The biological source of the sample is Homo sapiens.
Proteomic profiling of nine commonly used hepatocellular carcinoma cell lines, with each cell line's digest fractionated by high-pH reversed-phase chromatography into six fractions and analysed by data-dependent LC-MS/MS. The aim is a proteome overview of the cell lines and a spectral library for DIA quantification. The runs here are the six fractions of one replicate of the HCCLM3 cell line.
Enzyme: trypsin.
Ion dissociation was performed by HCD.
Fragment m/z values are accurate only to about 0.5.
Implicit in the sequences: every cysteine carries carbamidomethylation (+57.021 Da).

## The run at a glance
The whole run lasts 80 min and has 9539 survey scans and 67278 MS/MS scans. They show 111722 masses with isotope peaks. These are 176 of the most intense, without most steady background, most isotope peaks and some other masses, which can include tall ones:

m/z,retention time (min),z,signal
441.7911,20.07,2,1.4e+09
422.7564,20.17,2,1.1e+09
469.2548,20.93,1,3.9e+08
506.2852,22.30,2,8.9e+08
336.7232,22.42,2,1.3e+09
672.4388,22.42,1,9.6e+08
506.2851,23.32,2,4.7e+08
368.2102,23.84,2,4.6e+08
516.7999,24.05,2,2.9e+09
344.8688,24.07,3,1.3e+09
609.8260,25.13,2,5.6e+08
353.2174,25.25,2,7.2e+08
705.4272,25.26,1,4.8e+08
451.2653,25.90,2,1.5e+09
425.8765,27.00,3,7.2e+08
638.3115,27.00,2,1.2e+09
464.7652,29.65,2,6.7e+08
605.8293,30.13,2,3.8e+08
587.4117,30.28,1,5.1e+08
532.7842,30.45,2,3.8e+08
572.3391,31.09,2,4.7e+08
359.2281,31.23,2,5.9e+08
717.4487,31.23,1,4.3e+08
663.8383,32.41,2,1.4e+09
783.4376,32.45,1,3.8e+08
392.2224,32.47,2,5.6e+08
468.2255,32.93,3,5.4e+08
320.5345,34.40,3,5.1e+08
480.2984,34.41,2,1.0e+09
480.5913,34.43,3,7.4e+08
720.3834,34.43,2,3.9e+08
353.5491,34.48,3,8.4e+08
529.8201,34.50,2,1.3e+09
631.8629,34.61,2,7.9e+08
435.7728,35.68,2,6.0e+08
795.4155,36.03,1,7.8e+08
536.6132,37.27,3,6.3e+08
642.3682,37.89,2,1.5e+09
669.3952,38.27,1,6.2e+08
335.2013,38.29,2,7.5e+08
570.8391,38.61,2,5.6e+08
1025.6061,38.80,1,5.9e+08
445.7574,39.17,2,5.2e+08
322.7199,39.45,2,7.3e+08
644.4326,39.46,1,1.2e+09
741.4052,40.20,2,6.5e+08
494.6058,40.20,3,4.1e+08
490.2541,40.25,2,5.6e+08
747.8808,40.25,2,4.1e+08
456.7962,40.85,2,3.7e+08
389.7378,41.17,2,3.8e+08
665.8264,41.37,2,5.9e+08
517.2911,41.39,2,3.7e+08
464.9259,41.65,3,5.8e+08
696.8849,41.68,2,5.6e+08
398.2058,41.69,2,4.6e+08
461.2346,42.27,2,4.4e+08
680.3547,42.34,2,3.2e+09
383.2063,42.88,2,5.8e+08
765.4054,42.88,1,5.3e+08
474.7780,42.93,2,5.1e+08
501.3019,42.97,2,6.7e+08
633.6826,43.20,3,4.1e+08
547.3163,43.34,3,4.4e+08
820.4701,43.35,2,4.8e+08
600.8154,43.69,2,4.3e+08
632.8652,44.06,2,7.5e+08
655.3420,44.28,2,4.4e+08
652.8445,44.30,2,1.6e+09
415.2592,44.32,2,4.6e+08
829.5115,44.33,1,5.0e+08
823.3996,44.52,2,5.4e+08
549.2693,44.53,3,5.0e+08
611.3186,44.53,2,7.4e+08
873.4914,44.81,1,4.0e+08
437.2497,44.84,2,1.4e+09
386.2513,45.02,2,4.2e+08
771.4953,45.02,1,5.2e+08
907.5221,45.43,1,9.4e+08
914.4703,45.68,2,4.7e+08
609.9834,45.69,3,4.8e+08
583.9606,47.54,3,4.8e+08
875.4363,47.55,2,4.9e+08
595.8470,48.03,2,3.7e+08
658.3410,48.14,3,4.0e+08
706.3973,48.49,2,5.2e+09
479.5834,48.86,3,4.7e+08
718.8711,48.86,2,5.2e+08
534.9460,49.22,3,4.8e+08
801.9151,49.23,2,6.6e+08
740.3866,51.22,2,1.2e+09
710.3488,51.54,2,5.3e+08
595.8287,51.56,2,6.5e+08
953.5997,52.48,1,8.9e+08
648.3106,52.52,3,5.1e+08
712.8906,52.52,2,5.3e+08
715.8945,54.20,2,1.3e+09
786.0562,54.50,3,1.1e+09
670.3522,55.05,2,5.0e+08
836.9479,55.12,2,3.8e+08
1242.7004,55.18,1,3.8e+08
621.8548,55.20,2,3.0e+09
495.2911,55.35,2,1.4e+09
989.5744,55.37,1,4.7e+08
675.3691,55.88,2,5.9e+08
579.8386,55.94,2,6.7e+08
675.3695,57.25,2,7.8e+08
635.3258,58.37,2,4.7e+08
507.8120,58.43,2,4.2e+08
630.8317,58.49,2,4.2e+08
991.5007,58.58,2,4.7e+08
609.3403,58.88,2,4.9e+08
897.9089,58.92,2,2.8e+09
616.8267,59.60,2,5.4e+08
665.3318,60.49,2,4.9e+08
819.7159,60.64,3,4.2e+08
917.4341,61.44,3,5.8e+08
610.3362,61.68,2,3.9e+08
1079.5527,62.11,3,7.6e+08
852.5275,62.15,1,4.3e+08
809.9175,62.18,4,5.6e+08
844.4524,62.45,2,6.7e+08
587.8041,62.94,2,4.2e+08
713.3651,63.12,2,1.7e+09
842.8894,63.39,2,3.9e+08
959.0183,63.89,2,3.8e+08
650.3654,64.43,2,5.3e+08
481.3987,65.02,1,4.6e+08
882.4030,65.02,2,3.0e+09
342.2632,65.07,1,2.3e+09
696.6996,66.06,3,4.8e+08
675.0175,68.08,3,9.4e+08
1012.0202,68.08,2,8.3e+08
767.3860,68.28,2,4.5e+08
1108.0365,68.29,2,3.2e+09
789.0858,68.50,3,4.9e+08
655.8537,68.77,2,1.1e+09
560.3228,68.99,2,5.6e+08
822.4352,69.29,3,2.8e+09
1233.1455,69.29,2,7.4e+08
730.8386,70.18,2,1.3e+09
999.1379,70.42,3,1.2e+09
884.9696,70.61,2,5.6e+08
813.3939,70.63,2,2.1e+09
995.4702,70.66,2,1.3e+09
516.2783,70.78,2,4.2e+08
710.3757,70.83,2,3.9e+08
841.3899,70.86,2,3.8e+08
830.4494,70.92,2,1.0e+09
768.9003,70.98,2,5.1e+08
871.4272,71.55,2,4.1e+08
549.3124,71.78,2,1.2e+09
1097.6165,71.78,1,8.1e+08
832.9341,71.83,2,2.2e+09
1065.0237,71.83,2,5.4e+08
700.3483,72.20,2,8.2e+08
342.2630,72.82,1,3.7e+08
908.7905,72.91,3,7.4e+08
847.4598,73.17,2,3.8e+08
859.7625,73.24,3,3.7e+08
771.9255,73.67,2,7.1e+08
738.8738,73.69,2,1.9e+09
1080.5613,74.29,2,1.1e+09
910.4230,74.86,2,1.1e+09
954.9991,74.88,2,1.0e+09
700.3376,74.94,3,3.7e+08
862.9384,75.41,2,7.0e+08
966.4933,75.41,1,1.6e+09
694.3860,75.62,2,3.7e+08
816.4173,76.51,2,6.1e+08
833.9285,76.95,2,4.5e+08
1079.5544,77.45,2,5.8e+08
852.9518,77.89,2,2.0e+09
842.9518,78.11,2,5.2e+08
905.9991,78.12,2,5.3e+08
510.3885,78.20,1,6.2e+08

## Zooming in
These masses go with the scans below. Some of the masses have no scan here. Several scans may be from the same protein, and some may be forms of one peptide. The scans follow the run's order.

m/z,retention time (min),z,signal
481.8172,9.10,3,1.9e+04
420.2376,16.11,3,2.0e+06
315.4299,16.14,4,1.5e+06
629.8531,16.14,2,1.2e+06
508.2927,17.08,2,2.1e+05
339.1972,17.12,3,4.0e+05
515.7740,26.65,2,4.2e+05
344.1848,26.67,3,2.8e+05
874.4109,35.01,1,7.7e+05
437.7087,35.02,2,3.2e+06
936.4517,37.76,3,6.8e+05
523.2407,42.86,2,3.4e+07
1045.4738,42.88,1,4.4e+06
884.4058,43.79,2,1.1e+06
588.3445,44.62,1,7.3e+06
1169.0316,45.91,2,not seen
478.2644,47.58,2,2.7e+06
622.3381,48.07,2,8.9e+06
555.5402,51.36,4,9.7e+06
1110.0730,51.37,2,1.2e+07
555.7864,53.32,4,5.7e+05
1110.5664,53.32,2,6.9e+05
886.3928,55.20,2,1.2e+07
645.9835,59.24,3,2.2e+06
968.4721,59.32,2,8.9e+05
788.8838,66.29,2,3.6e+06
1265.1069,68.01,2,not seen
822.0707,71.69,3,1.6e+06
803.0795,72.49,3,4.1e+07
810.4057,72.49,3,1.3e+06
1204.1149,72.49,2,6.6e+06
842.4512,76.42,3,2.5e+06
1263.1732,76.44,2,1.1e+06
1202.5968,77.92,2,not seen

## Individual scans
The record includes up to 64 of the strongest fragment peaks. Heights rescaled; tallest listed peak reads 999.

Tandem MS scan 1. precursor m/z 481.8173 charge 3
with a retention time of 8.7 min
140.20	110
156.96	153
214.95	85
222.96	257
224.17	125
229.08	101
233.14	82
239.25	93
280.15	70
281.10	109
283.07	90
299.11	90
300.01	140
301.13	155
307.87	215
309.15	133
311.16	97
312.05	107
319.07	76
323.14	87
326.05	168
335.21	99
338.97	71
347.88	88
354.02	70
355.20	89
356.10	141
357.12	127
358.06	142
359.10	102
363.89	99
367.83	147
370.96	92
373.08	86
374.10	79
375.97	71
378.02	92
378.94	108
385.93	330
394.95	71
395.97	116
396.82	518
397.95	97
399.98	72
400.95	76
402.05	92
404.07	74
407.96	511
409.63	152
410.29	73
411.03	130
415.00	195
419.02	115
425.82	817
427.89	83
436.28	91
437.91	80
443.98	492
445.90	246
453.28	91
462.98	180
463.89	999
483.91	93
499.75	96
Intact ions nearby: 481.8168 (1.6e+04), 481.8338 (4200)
Interpreted peaks: none
Peptide candidates: unassigned

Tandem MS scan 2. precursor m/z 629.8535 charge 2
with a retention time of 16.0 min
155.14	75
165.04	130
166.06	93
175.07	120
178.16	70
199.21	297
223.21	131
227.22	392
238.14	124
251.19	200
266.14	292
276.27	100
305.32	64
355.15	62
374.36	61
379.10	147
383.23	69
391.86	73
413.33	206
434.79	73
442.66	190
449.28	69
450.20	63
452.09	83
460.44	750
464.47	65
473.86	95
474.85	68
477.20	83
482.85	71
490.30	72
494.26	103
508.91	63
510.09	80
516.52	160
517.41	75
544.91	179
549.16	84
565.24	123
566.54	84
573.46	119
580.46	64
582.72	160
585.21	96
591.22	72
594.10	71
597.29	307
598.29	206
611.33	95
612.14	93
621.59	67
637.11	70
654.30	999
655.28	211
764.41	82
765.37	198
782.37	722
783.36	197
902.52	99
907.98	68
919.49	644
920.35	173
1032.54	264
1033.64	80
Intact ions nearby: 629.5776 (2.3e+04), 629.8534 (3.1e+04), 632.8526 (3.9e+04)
Interpreted peaks:
175.07  y1
276.27  y2
413.33  y3
597.29  y5
654.30  y6
782.37  y7
391.86  y7++
919.49  y8
460.44  y8++
1032.54  y9
573.46  y10++
227.22  b2
477.20  b4
764.41  y7-H2O
765.37  y7-NH3
199.21  a2
449.28  a4
655.28  y6 M+1
783.36  y7 M+1
920.35  y8 M+1
1033.64  y9 M+1
Peptide candidates:
  LLIHQGPSHTR: almost certain, 99%
Source protein: Ankyrin repeat and SAM domain-containing protein 1A (ANKS1A, Q92625)

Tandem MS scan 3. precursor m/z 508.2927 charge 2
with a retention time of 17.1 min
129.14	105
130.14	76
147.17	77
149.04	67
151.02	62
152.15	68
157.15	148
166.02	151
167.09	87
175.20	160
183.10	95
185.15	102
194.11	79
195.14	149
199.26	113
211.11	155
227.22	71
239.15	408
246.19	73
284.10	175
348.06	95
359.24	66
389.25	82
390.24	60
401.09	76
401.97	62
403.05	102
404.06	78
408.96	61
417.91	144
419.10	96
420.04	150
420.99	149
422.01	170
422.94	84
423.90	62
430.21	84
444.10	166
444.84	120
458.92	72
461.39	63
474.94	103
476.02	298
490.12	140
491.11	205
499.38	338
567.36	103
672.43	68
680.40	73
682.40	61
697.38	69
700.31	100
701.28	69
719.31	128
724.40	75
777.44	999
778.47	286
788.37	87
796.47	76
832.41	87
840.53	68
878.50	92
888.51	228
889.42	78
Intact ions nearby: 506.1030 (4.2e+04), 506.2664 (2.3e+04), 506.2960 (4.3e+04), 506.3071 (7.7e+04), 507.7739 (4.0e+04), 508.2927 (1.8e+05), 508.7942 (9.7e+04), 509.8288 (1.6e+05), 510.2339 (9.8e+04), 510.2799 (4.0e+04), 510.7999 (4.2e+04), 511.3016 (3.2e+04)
Interpreted peaks:
175.20  y1
246.19  y2
430.21  y4
567.36  y5
680.40  y6
777.44  y7
389.25  y7++
878.50  y8
239.15  b2
157.15  y1-H2O
211.11  a2
499.38  p-H2O++
778.47  y7 M+1
Peptide candidates:
  HTPLHLAAR: highly likely, 85%
  HTPLHIAAR: less likely, 15%
These differ only by I and L, which have the same mass.
Source protein: Ankyrin repeat and SAM domain-containing protein 1A (ANKS1A, Q92625) (or a close relative)

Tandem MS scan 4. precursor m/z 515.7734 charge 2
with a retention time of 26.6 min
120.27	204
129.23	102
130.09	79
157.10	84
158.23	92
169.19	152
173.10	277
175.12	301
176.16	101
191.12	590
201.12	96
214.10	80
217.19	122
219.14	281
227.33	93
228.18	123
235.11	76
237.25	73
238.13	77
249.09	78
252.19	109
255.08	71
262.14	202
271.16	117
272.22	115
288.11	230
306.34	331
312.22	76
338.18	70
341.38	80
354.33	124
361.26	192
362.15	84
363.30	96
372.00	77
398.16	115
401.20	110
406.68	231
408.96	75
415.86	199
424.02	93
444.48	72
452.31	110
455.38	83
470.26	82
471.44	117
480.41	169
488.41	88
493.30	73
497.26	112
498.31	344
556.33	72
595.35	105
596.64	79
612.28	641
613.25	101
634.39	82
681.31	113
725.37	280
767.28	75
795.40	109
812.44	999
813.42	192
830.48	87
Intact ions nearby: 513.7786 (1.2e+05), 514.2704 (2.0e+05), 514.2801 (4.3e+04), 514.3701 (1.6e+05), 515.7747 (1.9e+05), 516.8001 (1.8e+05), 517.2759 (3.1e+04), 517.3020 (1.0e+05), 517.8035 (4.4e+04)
Interpreted peaks:
175.12  y1
262.14  y2
361.26  y3
498.31  y4
612.28  y5
725.37  y6
363.30  y6++
812.44  y7
406.68  y7++
480.41  y8++
219.14  b2
157.10  y1-H2O
595.35  y5-NH3
795.40  y7-NH3
201.12  b2-H2O
288.11  b3-H2O
401.20  b4-H2O
191.12  a2
613.25  y5 M+1
813.42  y7 M+1
Peptide candidates:
  AFSINHVSR: almost certain, 99%
Source protein: SUN domain-containing protein 1 (SUN1, O94901)

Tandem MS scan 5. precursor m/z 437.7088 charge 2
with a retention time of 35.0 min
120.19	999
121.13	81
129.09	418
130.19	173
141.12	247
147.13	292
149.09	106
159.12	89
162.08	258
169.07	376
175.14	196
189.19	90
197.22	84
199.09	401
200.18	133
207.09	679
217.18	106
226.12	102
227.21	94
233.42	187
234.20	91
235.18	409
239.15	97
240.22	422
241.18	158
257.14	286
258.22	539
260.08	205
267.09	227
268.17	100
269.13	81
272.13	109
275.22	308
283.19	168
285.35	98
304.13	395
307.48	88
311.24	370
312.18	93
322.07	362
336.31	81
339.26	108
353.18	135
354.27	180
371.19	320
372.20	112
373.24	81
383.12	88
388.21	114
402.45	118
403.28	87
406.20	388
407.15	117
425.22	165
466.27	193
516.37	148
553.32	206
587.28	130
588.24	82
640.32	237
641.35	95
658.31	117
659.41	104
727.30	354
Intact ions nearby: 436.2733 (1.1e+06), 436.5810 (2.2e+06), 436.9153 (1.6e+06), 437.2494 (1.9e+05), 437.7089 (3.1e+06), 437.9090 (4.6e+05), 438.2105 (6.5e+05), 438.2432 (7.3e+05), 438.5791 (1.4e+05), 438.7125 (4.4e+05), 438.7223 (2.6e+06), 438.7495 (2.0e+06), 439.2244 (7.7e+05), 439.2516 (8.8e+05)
Interpreted peaks:
147.13  y1
275.22  y2
406.20  y3
553.32  y4
640.32  y5
727.30  y6
235.18  b2
322.07  b3
129.09  y1-H2O
257.14  y2-H2O
388.21  y3-H2O
217.18  b2-H2O
304.13  b3-H2O
207.09  a2
407.15  y3 M+1
641.35  y5 M+1
Peptide candidates:
  FSSFMQK: almost certain, 99%
Source protein: Glutamine--fructose-6-phosphate aminotransferase [isomerizing] 1 (GFPT1, Q06210)

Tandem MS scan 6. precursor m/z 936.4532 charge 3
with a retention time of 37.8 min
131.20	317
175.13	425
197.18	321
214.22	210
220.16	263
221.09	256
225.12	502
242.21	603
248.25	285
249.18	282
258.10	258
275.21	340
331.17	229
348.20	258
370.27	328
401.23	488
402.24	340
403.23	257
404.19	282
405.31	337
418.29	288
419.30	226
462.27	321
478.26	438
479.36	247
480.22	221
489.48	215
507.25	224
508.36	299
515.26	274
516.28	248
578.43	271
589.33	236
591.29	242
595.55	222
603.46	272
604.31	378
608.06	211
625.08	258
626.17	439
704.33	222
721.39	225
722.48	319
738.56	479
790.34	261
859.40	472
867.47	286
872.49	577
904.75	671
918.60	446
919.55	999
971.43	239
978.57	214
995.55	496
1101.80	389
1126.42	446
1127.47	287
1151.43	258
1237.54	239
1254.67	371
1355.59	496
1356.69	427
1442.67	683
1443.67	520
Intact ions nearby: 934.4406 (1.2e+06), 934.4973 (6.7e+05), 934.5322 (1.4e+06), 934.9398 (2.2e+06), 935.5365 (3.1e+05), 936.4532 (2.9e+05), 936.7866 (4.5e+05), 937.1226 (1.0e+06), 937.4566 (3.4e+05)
Interpreted peaks:
175.13  y1
478.26  y4
738.56  y6
867.47  y7
995.55  y8
1126.42  y9
1254.67  y10
1355.59  y11
1442.67  y12
790.34  y13++
1101.80  y18++
1151.43  y19++
242.21  b2
370.27  b3
507.25  b4
721.39  b6
978.57  y8-NH3
1237.54  y10-NH3
225.12  b2-NH3
589.33  b5-NH3
704.33  b6-NH3
214.22  a2
1127.47  y9 M+1
1356.69  y11 M+1
1443.67  y12 M+1
Peptide candidates:
  LQQHVDKLEHHSTQMQELFSSER: almost certain, 99%
Source protein: Kinesin-like protein KIF15 (KIF15, Q9NS87)

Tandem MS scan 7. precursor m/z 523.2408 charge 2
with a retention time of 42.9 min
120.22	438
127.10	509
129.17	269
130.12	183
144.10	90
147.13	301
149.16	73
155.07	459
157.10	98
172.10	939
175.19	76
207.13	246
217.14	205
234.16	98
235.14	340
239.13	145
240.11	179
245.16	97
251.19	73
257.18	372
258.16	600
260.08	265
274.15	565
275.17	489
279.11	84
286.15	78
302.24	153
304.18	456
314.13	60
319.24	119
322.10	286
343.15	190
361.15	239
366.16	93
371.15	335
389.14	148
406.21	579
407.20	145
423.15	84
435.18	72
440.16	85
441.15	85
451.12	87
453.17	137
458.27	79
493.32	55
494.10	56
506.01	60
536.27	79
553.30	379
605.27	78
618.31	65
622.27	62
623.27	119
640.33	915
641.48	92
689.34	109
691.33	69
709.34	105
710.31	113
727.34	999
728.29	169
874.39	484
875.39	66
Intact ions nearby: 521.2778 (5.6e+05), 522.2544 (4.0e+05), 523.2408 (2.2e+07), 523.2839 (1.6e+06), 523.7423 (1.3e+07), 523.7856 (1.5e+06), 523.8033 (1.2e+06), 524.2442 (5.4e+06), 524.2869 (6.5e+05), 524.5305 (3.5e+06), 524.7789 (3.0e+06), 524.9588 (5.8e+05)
Against scan 5, the neutral mass is about 171.06 Da heavier. Recurring here: that scan's y1, y4, y5 and y6. Moved by the same mass: scan 5's b3 to 493.32 (b5 here).
Interpreted peaks:
147.13  y1
553.30  y4
640.33  y5
727.34  y6
874.39  y7
172.10  b2
319.24  b3
493.32  b5
257.18  y2-H2O
536.27  y4-NH3
709.34  y6-H2O
710.31  y6-NH3
155.07  b2-NH3
302.24  b3-NH3
144.10  a2
389.14  b4-NH3 or y3-NH3
406.21  y3 or b4
623.27  b6-NH3 or y5-NH3
120.22  immonium F
641.48  y5 M+1
728.29  y6 M+1
875.39  y7 M+1
Peptide candidates:
  GNFSSFMQK: almost certain, 99%
Source protein: Glutamine--fructose-6-phosphate aminotransferase [isomerizing] 1 (GFPT1, Q06210)

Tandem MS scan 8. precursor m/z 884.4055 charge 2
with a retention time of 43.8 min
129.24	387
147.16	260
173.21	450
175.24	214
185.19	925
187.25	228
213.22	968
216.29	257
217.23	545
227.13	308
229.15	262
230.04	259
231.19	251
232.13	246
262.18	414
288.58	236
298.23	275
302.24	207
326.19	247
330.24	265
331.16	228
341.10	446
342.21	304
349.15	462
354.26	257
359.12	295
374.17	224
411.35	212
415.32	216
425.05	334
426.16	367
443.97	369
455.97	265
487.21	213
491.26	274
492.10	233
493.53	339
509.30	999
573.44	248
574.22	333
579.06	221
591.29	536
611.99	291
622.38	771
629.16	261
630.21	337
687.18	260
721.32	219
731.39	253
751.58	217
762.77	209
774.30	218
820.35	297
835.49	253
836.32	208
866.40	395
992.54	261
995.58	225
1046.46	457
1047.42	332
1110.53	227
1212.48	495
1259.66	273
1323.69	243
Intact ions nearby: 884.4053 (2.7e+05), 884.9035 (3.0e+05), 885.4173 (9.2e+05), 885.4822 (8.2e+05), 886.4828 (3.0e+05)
Interpreted peaks:
147.16  y1
262.18  y2
349.15  y3
509.30  y4
622.38  y5
721.32  y6
835.49  y7
995.58  y8
1212.48  y10
213.22  b2
1259.66  b11
491.26  y4-H2O
185.19  a2
415.32  a4
Peptide candidates:
  IVETLGCCNVICSDK: almost certain, 99%
Source protein: Calcium-transporting ATPase type 2C member 1 (ATP2C1, P98194)

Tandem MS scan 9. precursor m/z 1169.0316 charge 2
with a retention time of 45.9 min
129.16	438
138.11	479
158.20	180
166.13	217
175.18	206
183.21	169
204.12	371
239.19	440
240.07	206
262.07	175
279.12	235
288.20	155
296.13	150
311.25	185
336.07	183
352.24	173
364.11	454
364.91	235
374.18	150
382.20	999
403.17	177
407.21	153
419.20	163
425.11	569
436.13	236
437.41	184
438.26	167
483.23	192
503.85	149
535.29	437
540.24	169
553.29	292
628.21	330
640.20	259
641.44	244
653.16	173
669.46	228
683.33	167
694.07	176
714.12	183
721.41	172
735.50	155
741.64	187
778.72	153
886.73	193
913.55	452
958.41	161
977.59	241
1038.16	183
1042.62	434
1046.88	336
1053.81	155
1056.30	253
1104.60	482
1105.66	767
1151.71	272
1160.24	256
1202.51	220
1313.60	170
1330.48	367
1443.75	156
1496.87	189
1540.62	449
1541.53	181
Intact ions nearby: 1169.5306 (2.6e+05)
Interpreted peaks:
175.18  y1
436.13  y3
640.20  y5
913.55  y7
1202.51  y9
1330.48  y10
1540.62  y12
1046.88  y17++
382.20  b3
483.23  b4
540.24  b5
419.20  y3-NH3
364.11  b3-H2O
1160.24  p-H2O++
1541.53  y12 M+1
Peptide candidates:
  MIHTGEKPLQCEICGFTCR: almost certain, 99%
Source protein: E3 ubiquitin-protein ligase ZFP91 (ZFP91, Q96JP5)

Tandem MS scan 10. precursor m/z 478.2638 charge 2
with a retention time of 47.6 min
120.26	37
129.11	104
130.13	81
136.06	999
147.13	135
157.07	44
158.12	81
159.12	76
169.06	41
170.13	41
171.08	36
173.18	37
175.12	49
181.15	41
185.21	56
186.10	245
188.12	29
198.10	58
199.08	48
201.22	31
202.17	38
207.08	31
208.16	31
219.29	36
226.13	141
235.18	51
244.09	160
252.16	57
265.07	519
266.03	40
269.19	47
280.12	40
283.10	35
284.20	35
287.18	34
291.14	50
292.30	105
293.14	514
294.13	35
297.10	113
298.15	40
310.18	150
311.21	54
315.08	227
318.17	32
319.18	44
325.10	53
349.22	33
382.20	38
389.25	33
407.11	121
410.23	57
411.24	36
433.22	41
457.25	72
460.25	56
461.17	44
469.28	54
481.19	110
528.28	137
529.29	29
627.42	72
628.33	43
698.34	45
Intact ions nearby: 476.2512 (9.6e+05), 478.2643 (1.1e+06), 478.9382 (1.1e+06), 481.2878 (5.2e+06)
Interpreted peaks:
147.13  y1
310.18  y2
457.25  y3
528.28  y4
265.07  y4++
627.42  y5
129.11  y1-H2O
293.14  y2-NH3
198.10  b2-H2O
410.23  b4-H2O
481.19  b5-H2O
188.12  a2
136.06  immonium Y
529.29  y4 M+1
Peptide candidates:
  QSLVAFYK: highly likely, 90%
Source protein: Unhealthy ribosome biogenesis protein 2 homolog (URB2, Q14146)

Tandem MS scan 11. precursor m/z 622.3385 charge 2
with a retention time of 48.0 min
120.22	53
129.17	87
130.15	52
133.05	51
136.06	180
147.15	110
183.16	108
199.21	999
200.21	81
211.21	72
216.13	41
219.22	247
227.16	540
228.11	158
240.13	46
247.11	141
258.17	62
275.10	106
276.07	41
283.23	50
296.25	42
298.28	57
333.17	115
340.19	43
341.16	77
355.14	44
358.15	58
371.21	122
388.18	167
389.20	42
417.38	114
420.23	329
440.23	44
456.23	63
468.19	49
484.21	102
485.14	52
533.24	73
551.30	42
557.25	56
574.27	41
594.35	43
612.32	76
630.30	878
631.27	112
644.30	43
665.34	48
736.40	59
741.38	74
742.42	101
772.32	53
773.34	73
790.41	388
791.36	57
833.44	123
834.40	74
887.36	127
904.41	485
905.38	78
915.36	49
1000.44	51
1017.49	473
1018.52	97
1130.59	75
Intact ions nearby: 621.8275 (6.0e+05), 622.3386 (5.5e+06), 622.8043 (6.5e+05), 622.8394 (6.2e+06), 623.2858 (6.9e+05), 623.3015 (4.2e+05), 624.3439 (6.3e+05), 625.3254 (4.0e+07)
Interpreted peaks:
147.15  y1
333.17  y3
420.23  y4
533.24  y5
630.30  y6
790.41  y7
904.41  y8
1017.49  y9
1130.59  y10
227.16  b2
340.19  b3
129.17  y1-H2O
612.32  y6-H2O
772.32  y7-H2O
773.34  y7-NH3
887.36  y8-NH3
1000.44  y9-NH3
199.21  a2
631.27  y6 M+1
791.36  y7 M+1
905.38  y8 M+1
1018.52  y9 M+1
Peptide candidates:
  LLLNCPLSGEK: almost certain, 99%
Source protein: Unhealthy ribosome biogenesis protein 2 homolog (URB2, Q14146)

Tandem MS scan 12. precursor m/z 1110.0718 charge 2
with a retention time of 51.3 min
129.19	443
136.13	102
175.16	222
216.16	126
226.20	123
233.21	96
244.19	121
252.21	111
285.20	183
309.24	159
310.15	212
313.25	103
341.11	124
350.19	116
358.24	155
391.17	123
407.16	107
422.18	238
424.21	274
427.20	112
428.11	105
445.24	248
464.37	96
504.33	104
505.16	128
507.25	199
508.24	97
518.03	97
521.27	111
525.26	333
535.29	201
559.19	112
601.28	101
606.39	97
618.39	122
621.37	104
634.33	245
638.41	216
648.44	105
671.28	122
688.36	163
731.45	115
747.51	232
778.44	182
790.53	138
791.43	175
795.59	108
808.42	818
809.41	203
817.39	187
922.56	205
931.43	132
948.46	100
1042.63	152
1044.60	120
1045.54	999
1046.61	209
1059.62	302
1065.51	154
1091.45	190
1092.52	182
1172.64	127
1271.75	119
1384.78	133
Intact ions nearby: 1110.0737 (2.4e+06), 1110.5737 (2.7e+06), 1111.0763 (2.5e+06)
Interpreted peaks:
310.15  y2
424.21  y3
525.26  y4
638.41  y5
808.42  y7
922.56  y8
1059.62  y9
1172.64  y10
1271.75  y11
1384.78  y12
445.24  b4
559.19  b5
688.36  b6
948.46  b8
129.19  y1-H2O
507.25  y4-H2O
621.37  y5-NH3
790.53  y7-H2O
313.25  b3-H2O
427.20  b4-H2O
671.28  b6-NH3
817.39  b7-H2O
931.43  b8-NH3
175.16  a2
791.43  y7-NH3 or b14++
136.13  immonium Y
809.41  y7 M+1
Peptide candidates:
  SDKNNEFIVIHNGIITNYK: almost certain, 99%
Source protein: Glutamine--fructose-6-phosphate aminotransferase [isomerizing] 1 (GFPT1, Q06210)

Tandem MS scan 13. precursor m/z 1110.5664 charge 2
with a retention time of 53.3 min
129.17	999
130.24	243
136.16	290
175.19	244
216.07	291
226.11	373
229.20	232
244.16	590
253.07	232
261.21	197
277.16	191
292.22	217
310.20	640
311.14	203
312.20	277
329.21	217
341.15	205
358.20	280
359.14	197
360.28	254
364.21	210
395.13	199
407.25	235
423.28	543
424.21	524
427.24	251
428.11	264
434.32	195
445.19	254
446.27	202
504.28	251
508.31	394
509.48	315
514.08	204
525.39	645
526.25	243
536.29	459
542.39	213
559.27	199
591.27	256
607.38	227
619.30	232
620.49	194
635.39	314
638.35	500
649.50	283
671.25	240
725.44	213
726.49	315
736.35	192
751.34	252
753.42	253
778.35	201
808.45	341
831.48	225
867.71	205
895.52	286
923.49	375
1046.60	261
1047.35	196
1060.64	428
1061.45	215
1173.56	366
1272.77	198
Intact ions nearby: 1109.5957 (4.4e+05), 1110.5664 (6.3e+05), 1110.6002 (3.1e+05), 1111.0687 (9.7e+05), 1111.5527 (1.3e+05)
Relative to scan 12, the neutral mass is about 0.99 Da heavier. Shared peaks include scan 12's b4, b5, y2, y4, y5 and y7.
Interpreted peaks:
310.20  y2
525.39  y4
638.35  y5
751.34  y6
808.45  y7
923.49  y8
1060.64  y9
1173.56  y10
1272.77  y11
831.48  y14++
445.19  b4
559.27  b5
649.50  b11++
129.17  y1-H2O
292.22  y2-H2O
407.25  y3-NH3
427.24  b4-H2O
428.11  b4-NH3
671.25  b6-NH3
175.19  a2
136.16  immonium Y
526.25  y4 M+1
1061.45  y9 M+1
Peptide candidates:
  SDKNNEFIVIHN(deam)GIITNYK: almost certain, 99%
Source protein: Glutamine--fructose-6-phosphate aminotransferase [isomerizing] 1 (GFPT1, Q06210)

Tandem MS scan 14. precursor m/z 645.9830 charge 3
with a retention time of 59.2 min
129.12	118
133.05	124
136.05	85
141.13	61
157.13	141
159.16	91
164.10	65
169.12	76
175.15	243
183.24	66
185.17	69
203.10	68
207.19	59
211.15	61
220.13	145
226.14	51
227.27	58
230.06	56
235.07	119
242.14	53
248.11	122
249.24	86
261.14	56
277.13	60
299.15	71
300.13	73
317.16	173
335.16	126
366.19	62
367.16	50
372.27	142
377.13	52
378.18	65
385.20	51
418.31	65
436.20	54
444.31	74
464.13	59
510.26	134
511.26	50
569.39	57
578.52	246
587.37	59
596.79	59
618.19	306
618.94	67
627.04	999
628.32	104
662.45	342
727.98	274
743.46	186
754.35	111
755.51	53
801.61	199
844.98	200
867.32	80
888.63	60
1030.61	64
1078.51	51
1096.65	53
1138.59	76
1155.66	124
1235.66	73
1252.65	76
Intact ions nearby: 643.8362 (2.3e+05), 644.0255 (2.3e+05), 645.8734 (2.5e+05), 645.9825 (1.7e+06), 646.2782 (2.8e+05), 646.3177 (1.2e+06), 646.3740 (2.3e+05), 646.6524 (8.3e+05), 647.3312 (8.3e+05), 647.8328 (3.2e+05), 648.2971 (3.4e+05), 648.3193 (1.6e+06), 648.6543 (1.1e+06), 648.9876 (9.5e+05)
Interpreted peaks:
175.15  y1
444.31  y3
743.46  y6
372.27  y6++
1155.66  y10
578.52  y10++
1252.65  y11
627.04  y11++
662.45  y12++
727.98  y13++
801.61  y14++
844.98  y15++
888.63  y16++
248.11  b2
335.16  b3
1078.51  b10
157.13  y1-H2O
569.39  y10-H2O++
1235.66  y11-NH3
230.06  b2-H2O
317.16  b3-H2O
464.13  b4-H2O
133.05  a1
220.13  a2
618.19  y11-H2O++ or y11-NH3++
Peptide candidates:
  CSSFMAPPVTDLGELRR: almost certain, 99%
Source protein: Oxygen-dependent coproporphyrinogen-III oxidase, mitochondrial (CPOX, P36551)

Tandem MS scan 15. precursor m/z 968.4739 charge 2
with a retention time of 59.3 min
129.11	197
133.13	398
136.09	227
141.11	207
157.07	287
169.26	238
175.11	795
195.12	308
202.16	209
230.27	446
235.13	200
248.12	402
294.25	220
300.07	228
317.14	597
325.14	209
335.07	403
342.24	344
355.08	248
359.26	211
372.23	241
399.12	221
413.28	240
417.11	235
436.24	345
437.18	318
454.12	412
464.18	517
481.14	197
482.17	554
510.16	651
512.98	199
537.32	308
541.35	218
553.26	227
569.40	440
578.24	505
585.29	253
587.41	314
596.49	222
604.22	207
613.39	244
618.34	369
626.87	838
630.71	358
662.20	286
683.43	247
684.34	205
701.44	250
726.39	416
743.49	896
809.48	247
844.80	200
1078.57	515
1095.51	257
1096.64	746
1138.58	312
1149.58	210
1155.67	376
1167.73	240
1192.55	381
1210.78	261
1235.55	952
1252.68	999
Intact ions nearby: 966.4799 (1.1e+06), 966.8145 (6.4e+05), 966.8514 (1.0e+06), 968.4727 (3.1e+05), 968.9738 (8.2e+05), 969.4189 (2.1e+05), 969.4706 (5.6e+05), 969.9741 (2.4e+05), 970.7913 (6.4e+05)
The same neutral mass as scan 14, at another charge and at about the same time. The peaks in common include scan 14's b2, b3, b10, y1, y6, y10, y11 and y11++.
Interpreted peaks:
175.11  y1
743.49  y6
1155.67  y10
1252.68  y11
626.87  y11++
248.12  b2
335.07  b3
482.17  b4
1078.57  b10
157.07  y1-H2O
613.39  y5-NH3
317.14  b3-H2O
464.18  b4-H2O
133.13  a1
585.29  a5
Peptide candidates:
  CSSFMAPPVTDLGELRR: almost certain, 99%
Source protein: Oxygen-dependent coproporphyrinogen-III oxidase, mitochondrial (CPOX, P36551)

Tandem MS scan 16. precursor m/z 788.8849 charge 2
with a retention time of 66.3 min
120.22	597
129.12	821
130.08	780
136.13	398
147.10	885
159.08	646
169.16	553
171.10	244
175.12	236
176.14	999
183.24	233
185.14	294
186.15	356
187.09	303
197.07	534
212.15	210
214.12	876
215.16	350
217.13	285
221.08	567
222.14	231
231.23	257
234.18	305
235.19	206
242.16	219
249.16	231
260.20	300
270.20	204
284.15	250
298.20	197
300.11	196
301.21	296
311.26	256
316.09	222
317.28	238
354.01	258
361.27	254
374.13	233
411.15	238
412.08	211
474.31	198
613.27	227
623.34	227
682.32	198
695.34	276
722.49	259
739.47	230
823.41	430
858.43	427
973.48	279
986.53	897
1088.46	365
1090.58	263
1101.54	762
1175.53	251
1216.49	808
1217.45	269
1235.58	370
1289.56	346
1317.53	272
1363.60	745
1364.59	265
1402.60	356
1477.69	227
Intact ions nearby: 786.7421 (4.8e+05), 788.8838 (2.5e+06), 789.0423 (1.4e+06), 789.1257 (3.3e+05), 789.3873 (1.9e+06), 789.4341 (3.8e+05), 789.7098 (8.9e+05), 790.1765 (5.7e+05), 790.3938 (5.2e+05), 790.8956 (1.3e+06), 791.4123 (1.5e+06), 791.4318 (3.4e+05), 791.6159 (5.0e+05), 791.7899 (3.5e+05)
Interpreted peaks: none
Peptide candidates: not identified

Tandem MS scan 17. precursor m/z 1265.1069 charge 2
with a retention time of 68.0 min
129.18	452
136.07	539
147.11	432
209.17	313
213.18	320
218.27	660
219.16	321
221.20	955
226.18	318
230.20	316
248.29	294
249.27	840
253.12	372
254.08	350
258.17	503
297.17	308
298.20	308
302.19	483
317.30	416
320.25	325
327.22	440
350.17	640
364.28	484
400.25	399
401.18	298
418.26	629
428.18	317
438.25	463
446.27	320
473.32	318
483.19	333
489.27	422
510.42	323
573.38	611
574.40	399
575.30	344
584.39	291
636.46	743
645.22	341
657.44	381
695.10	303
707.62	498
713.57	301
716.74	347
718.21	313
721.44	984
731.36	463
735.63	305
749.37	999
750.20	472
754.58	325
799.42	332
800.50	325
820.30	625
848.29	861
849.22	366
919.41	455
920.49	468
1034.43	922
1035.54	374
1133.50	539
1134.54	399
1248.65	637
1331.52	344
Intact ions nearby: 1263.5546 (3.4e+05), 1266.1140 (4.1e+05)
Interpreted peaks:
147.11  y1
218.27  y2
317.30  y3
418.26  y4
489.27  y5
636.46  y6
249.27  b2
350.17  b3
749.37  b6
848.29  b7
919.41  b8
1034.43  b9
1133.50  b10
731.36  b6-H2O
221.20  a2
584.39  a5
750.20  b6 M+1
849.22  b7 M+1
1035.54  b9 M+1
1134.54  b10 M+1
Peptide candidates:
  TFTFDHVADVDTTQESVFATVAK: almost certain, 99%
Source protein: Kinesin-like protein KIF15 (KIF15, Q9NS87)

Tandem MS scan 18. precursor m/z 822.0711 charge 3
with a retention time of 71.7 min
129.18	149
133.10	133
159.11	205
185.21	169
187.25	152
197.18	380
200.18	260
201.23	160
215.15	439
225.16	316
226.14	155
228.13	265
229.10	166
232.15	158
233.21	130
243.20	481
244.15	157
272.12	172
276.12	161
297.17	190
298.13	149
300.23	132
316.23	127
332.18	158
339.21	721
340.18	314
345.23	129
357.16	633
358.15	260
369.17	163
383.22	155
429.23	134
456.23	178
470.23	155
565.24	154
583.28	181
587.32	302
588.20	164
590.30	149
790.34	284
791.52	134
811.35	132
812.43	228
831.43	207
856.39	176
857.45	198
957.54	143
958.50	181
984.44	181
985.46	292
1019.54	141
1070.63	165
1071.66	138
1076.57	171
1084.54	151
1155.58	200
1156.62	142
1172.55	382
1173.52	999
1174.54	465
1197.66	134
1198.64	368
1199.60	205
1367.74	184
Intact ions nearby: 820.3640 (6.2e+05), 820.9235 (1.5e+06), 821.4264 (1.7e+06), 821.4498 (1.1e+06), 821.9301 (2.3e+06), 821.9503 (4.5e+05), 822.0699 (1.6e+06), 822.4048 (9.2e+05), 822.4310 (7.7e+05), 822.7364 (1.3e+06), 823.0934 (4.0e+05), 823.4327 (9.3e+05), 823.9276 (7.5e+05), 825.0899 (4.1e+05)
Interpreted peaks:
587.32  y6
831.43  y8
187.25  b2
129.18  y1-H2O
243.20  y2-NH3
1172.55  y11-NH3
470.23  b6-NH3
159.11  a2
Peptide candidates:
  VSN(deam)GAGTMSVSLVADENPFAQGALK: less likely, 15%
  VSNGAGTMSVSLVADEN(deam)PFAQGALK: less likely, 10%
Positional isomers that this scan does not fully resolve.
Source protein: Gelsolin (GSN, P06396), if the peptide is right

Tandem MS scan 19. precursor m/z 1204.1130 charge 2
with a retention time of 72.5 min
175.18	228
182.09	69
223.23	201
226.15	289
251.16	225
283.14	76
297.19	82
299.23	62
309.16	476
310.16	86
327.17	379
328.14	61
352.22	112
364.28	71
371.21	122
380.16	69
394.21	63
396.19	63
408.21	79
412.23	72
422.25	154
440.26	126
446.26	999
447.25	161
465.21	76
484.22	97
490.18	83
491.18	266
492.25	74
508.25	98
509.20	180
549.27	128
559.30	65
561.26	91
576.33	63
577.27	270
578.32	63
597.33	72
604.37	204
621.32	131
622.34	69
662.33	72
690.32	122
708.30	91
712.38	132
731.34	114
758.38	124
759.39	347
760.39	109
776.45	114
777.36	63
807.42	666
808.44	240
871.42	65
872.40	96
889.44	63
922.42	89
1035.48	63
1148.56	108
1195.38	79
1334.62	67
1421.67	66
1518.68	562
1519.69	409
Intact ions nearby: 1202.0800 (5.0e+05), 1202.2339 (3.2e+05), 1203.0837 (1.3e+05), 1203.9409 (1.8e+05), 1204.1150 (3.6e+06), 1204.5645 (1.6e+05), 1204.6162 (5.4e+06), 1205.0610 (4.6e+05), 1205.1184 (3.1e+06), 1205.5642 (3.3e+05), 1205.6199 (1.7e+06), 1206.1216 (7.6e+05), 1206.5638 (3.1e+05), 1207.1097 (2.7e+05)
Interpreted peaks:
175.18  y1
446.26  y4
561.26  y5
708.30  y6
807.42  y7
922.42  y8
1035.48  y9
1148.56  y10
1334.62  y12
1421.67  y13
1518.68  y14
297.19  b3
776.45  b7
889.44  b8
690.32  y6-H2O
182.09  b2-H2O
408.21  b4-NH3
508.25  b5-H2O
509.20  b5-NH3
621.32  b6-H2O
758.38  b7-H2O
759.39  b7-NH3
871.42  b8-H2O
872.40  b8-NH3
447.25  y4 M+1
760.39  b7-NH3 M+1
777.36  b7 M+1
808.44  y7 M+1
1519.69  y14 M+1
Peptide candidates:
  QAPQTIHLPSGEILDVFDAAER: almost certain, 99%
Source protein: Cytoplasmic aconitate hydratase (ACO1, P21399)

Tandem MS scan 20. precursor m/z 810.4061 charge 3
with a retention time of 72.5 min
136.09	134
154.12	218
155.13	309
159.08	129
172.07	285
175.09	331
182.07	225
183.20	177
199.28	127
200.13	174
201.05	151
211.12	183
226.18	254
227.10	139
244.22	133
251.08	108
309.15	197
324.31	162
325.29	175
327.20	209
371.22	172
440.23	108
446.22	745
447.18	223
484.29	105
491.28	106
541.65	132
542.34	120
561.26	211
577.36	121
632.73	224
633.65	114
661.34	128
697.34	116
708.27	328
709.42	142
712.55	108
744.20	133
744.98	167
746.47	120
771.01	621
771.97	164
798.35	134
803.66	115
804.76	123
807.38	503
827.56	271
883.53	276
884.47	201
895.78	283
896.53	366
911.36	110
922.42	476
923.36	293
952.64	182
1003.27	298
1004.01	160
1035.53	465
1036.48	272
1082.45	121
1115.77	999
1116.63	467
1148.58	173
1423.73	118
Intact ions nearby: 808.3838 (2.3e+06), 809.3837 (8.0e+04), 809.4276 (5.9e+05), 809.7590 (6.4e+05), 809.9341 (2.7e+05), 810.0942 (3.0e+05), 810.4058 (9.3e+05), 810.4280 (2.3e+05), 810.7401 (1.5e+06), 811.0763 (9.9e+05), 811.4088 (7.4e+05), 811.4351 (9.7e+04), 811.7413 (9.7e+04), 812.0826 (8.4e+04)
Against scan 19, the neutral mass is about 21.99 Da heavier. Shared peaks include that scan's y1, y4, y5, y6, y7, y8, y9 and y10.
Interpreted peaks:
175.09  y1
446.22  y4
561.26  y5
708.27  y6
807.38  y7
922.42  y8
1035.53  y9
1148.58  y10
771.01  y14++
827.56  y15++
895.78  y16++
952.64  y17++
1003.27  y18++
1115.77  y20++
744.20  y20+++
200.13  b2
182.07  b2-H2O
172.07  a2
804.76  p-H2O+++
447.18  y4 M+1
709.42  y6 M+1
923.36  y8 M+1
1036.48  y9 M+1
Peptide candidates:
  QAPQTIHLPSGEILDVFDAAER + a sodium ion in place of a proton (+21.982 Da) (site open): highly likely, 90%
Source protein: Cytoplasmic aconitate hydratase (ACO1, P21399)

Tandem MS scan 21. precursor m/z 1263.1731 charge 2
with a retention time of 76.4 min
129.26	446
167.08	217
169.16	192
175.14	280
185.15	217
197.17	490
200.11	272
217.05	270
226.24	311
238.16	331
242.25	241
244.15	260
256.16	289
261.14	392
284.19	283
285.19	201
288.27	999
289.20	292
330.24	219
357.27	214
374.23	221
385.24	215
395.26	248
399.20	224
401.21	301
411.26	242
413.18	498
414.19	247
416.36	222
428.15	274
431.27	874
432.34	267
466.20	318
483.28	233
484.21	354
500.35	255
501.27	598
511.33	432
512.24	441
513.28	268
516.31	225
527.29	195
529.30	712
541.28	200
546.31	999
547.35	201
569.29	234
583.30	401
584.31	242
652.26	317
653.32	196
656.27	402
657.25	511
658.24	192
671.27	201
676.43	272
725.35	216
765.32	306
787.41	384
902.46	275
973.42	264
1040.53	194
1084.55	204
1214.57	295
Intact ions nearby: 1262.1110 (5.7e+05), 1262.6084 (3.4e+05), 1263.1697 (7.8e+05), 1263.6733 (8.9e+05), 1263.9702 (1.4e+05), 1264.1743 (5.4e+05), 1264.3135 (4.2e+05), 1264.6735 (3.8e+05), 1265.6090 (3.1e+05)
Interpreted peaks:
261.14  y2
374.23  y3
431.27  y4
546.31  y5
787.41  y7
902.46  y8
973.42  y9
1214.57  y11
200.11  b2
529.30  b5
725.35  b7
1040.53  b10
244.15  y2-NH3
357.27  y3-NH3
413.18  y4-H2O
1084.55  y10-NH3
399.20  b4-NH3
511.33  b5-H2O
512.24  b5-NH3
501.27  a5
656.27  y6-H2O or b13++
432.34  y4 M+1
547.35  y5 M+1
Peptide candidates:
  KASELPVSEVASILQADLQN(deam)GLNK: almost certain, 98%
Source protein: Calcium-transporting ATPase type 2C member 1 (ATP2C1, P98194)

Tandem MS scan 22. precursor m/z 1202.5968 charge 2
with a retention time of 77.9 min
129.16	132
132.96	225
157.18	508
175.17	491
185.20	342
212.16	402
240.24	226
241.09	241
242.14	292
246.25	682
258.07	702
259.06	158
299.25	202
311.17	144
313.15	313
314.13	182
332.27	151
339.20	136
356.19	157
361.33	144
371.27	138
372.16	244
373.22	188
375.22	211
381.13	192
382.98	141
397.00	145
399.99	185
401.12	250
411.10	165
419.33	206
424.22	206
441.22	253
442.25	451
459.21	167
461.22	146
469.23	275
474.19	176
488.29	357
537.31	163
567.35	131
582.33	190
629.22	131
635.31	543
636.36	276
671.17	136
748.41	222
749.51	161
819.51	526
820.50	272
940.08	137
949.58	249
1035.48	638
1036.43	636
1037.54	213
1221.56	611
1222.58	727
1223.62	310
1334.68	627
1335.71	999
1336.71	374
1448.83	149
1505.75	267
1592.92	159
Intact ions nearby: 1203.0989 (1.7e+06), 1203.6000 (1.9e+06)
Interpreted peaks:
175.17  y1
246.25  y2
375.22  y3
488.29  y4
635.31  y5
748.41  y6
819.51  y7
1035.48  y9
1221.56  y10
1334.68  y11
185.20  b2
313.15  b3
442.25  b4
424.22  b4-H2O
157.18  a2
636.36  y5 M+1
820.50  y7 M+1
Peptide candidates:
  ALQECPNSGILWSEAIFLEAR: almost certain, 99%
Source protein: Pre-mRNA-processing factor 6 (PRPF6, O94906)

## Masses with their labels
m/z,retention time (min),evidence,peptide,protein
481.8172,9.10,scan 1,unknown,-
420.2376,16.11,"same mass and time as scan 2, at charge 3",LLIHQGPSHTR,ANKS1A
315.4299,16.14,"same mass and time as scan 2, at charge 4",LLIHQGPSHTR,ANKS1A
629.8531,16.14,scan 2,LLIHQGPSHTR,ANKS1A
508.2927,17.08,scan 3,HTPLHLAAR,ANKS1A (or a close relative)
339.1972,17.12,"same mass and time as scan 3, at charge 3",HTPLHLAAR,ANKS1A (or a close relative)
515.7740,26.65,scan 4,AFSINHVSR,SUN1
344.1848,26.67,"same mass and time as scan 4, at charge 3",AFSINHVSR,SUN1
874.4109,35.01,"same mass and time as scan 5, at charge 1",FSSFMQK,GFPT1
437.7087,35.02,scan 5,FSSFMQK,GFPT1
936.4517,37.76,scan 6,LQQHVDKLEHHSTQMQELFSSER,KIF15
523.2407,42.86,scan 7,GNFSSFMQK,GFPT1
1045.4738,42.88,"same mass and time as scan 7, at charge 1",GNFSSFMQK,GFPT1
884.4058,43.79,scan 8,IVETLGCCNVICSDK,ATP2C1
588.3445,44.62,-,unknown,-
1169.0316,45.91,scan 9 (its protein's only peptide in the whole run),MIHTGEKPLQCEICGFTCR,ZFP91 (rests on one peptide)
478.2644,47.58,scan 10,QSLVAFYK,URB2
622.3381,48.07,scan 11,LLLNCPLSGEK,URB2
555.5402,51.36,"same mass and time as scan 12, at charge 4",SDKNNEFIVIHNGIITNYK,GFPT1
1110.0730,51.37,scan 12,SDKNNEFIVIHNGIITNYK,GFPT1
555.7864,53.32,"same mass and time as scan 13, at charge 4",SDKNNEFIVIHN(deam)GIITNYK,GFPT1
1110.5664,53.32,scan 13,SDKNNEFIVIHN(deam)GIITNYK,GFPT1
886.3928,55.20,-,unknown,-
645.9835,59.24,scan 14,CSSFMAPPVTDLGELRR,CPOX
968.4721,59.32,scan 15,CSSFMAPPVTDLGELRR,CPOX
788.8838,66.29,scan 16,unknown,-
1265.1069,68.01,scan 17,TFTFDHVADVDTTQESVFATVAK,KIF15
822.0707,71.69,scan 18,VSN(deam)GAGTMSVSLVADENPFAQGALK (only a guess),"GSN, if the peptide is right"
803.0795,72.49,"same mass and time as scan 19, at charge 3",QAPQTIHLPSGEILDVFDAAER,ACO1
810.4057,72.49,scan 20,"QAPQTIHLPSGEILDVFDAAER and a sodium ion in place of a proton (+21.982 Da), position not fixed by the fragments",ACO1
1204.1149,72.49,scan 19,QAPQTIHLPSGEILDVFDAAER,ACO1
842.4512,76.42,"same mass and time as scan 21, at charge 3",KASELPVSEVASILQADLQN(deam)GLNK,ATP2C1
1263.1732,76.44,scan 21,KASELPVSEVASILQADLQN(deam)GLNK,ATP2C1
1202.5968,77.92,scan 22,ALQECPNSGILWSEAIFLEAR,PRPF6

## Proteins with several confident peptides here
- Scans 2 and 3: 2 peptides of Ankyrin repeat and SAM domain-containing protein 1A (ANKS1A, Q92625). These scans cover residues 131-141 and 216-224 of its 1134 residues. 1 of the peptides could also come from a close relative.
- Scans 5, 7, 12 and 13: 3 peptides of Glutamine--fructose-6-phosphate aminotransferase [isomerizing] 1 (GFPT1, Q06210). These scans cover residues 112-130 and 337-345 of its 699 residues.
- Scans 6 and 17: 2 peptides of Kinesin-like protein KIF15 (KIF15, Q9NS87). These scans cover residues 69-91 and 743-765 of its 1388 residues.
- Scans 8 and 21: 2 peptides of Calcium-transporting ATPase type 2C member 1 (ATP2C1, P98194). These scans cover residues 25-48 and 337-351 of its 919 residues.
- Scans 10 and 11: 2 peptides of Unhealthy ribosome biogenesis protein 2 homolog (URB2, Q14146). These scans cover residues 50-57 and 1276-1286 of its 1524 residues.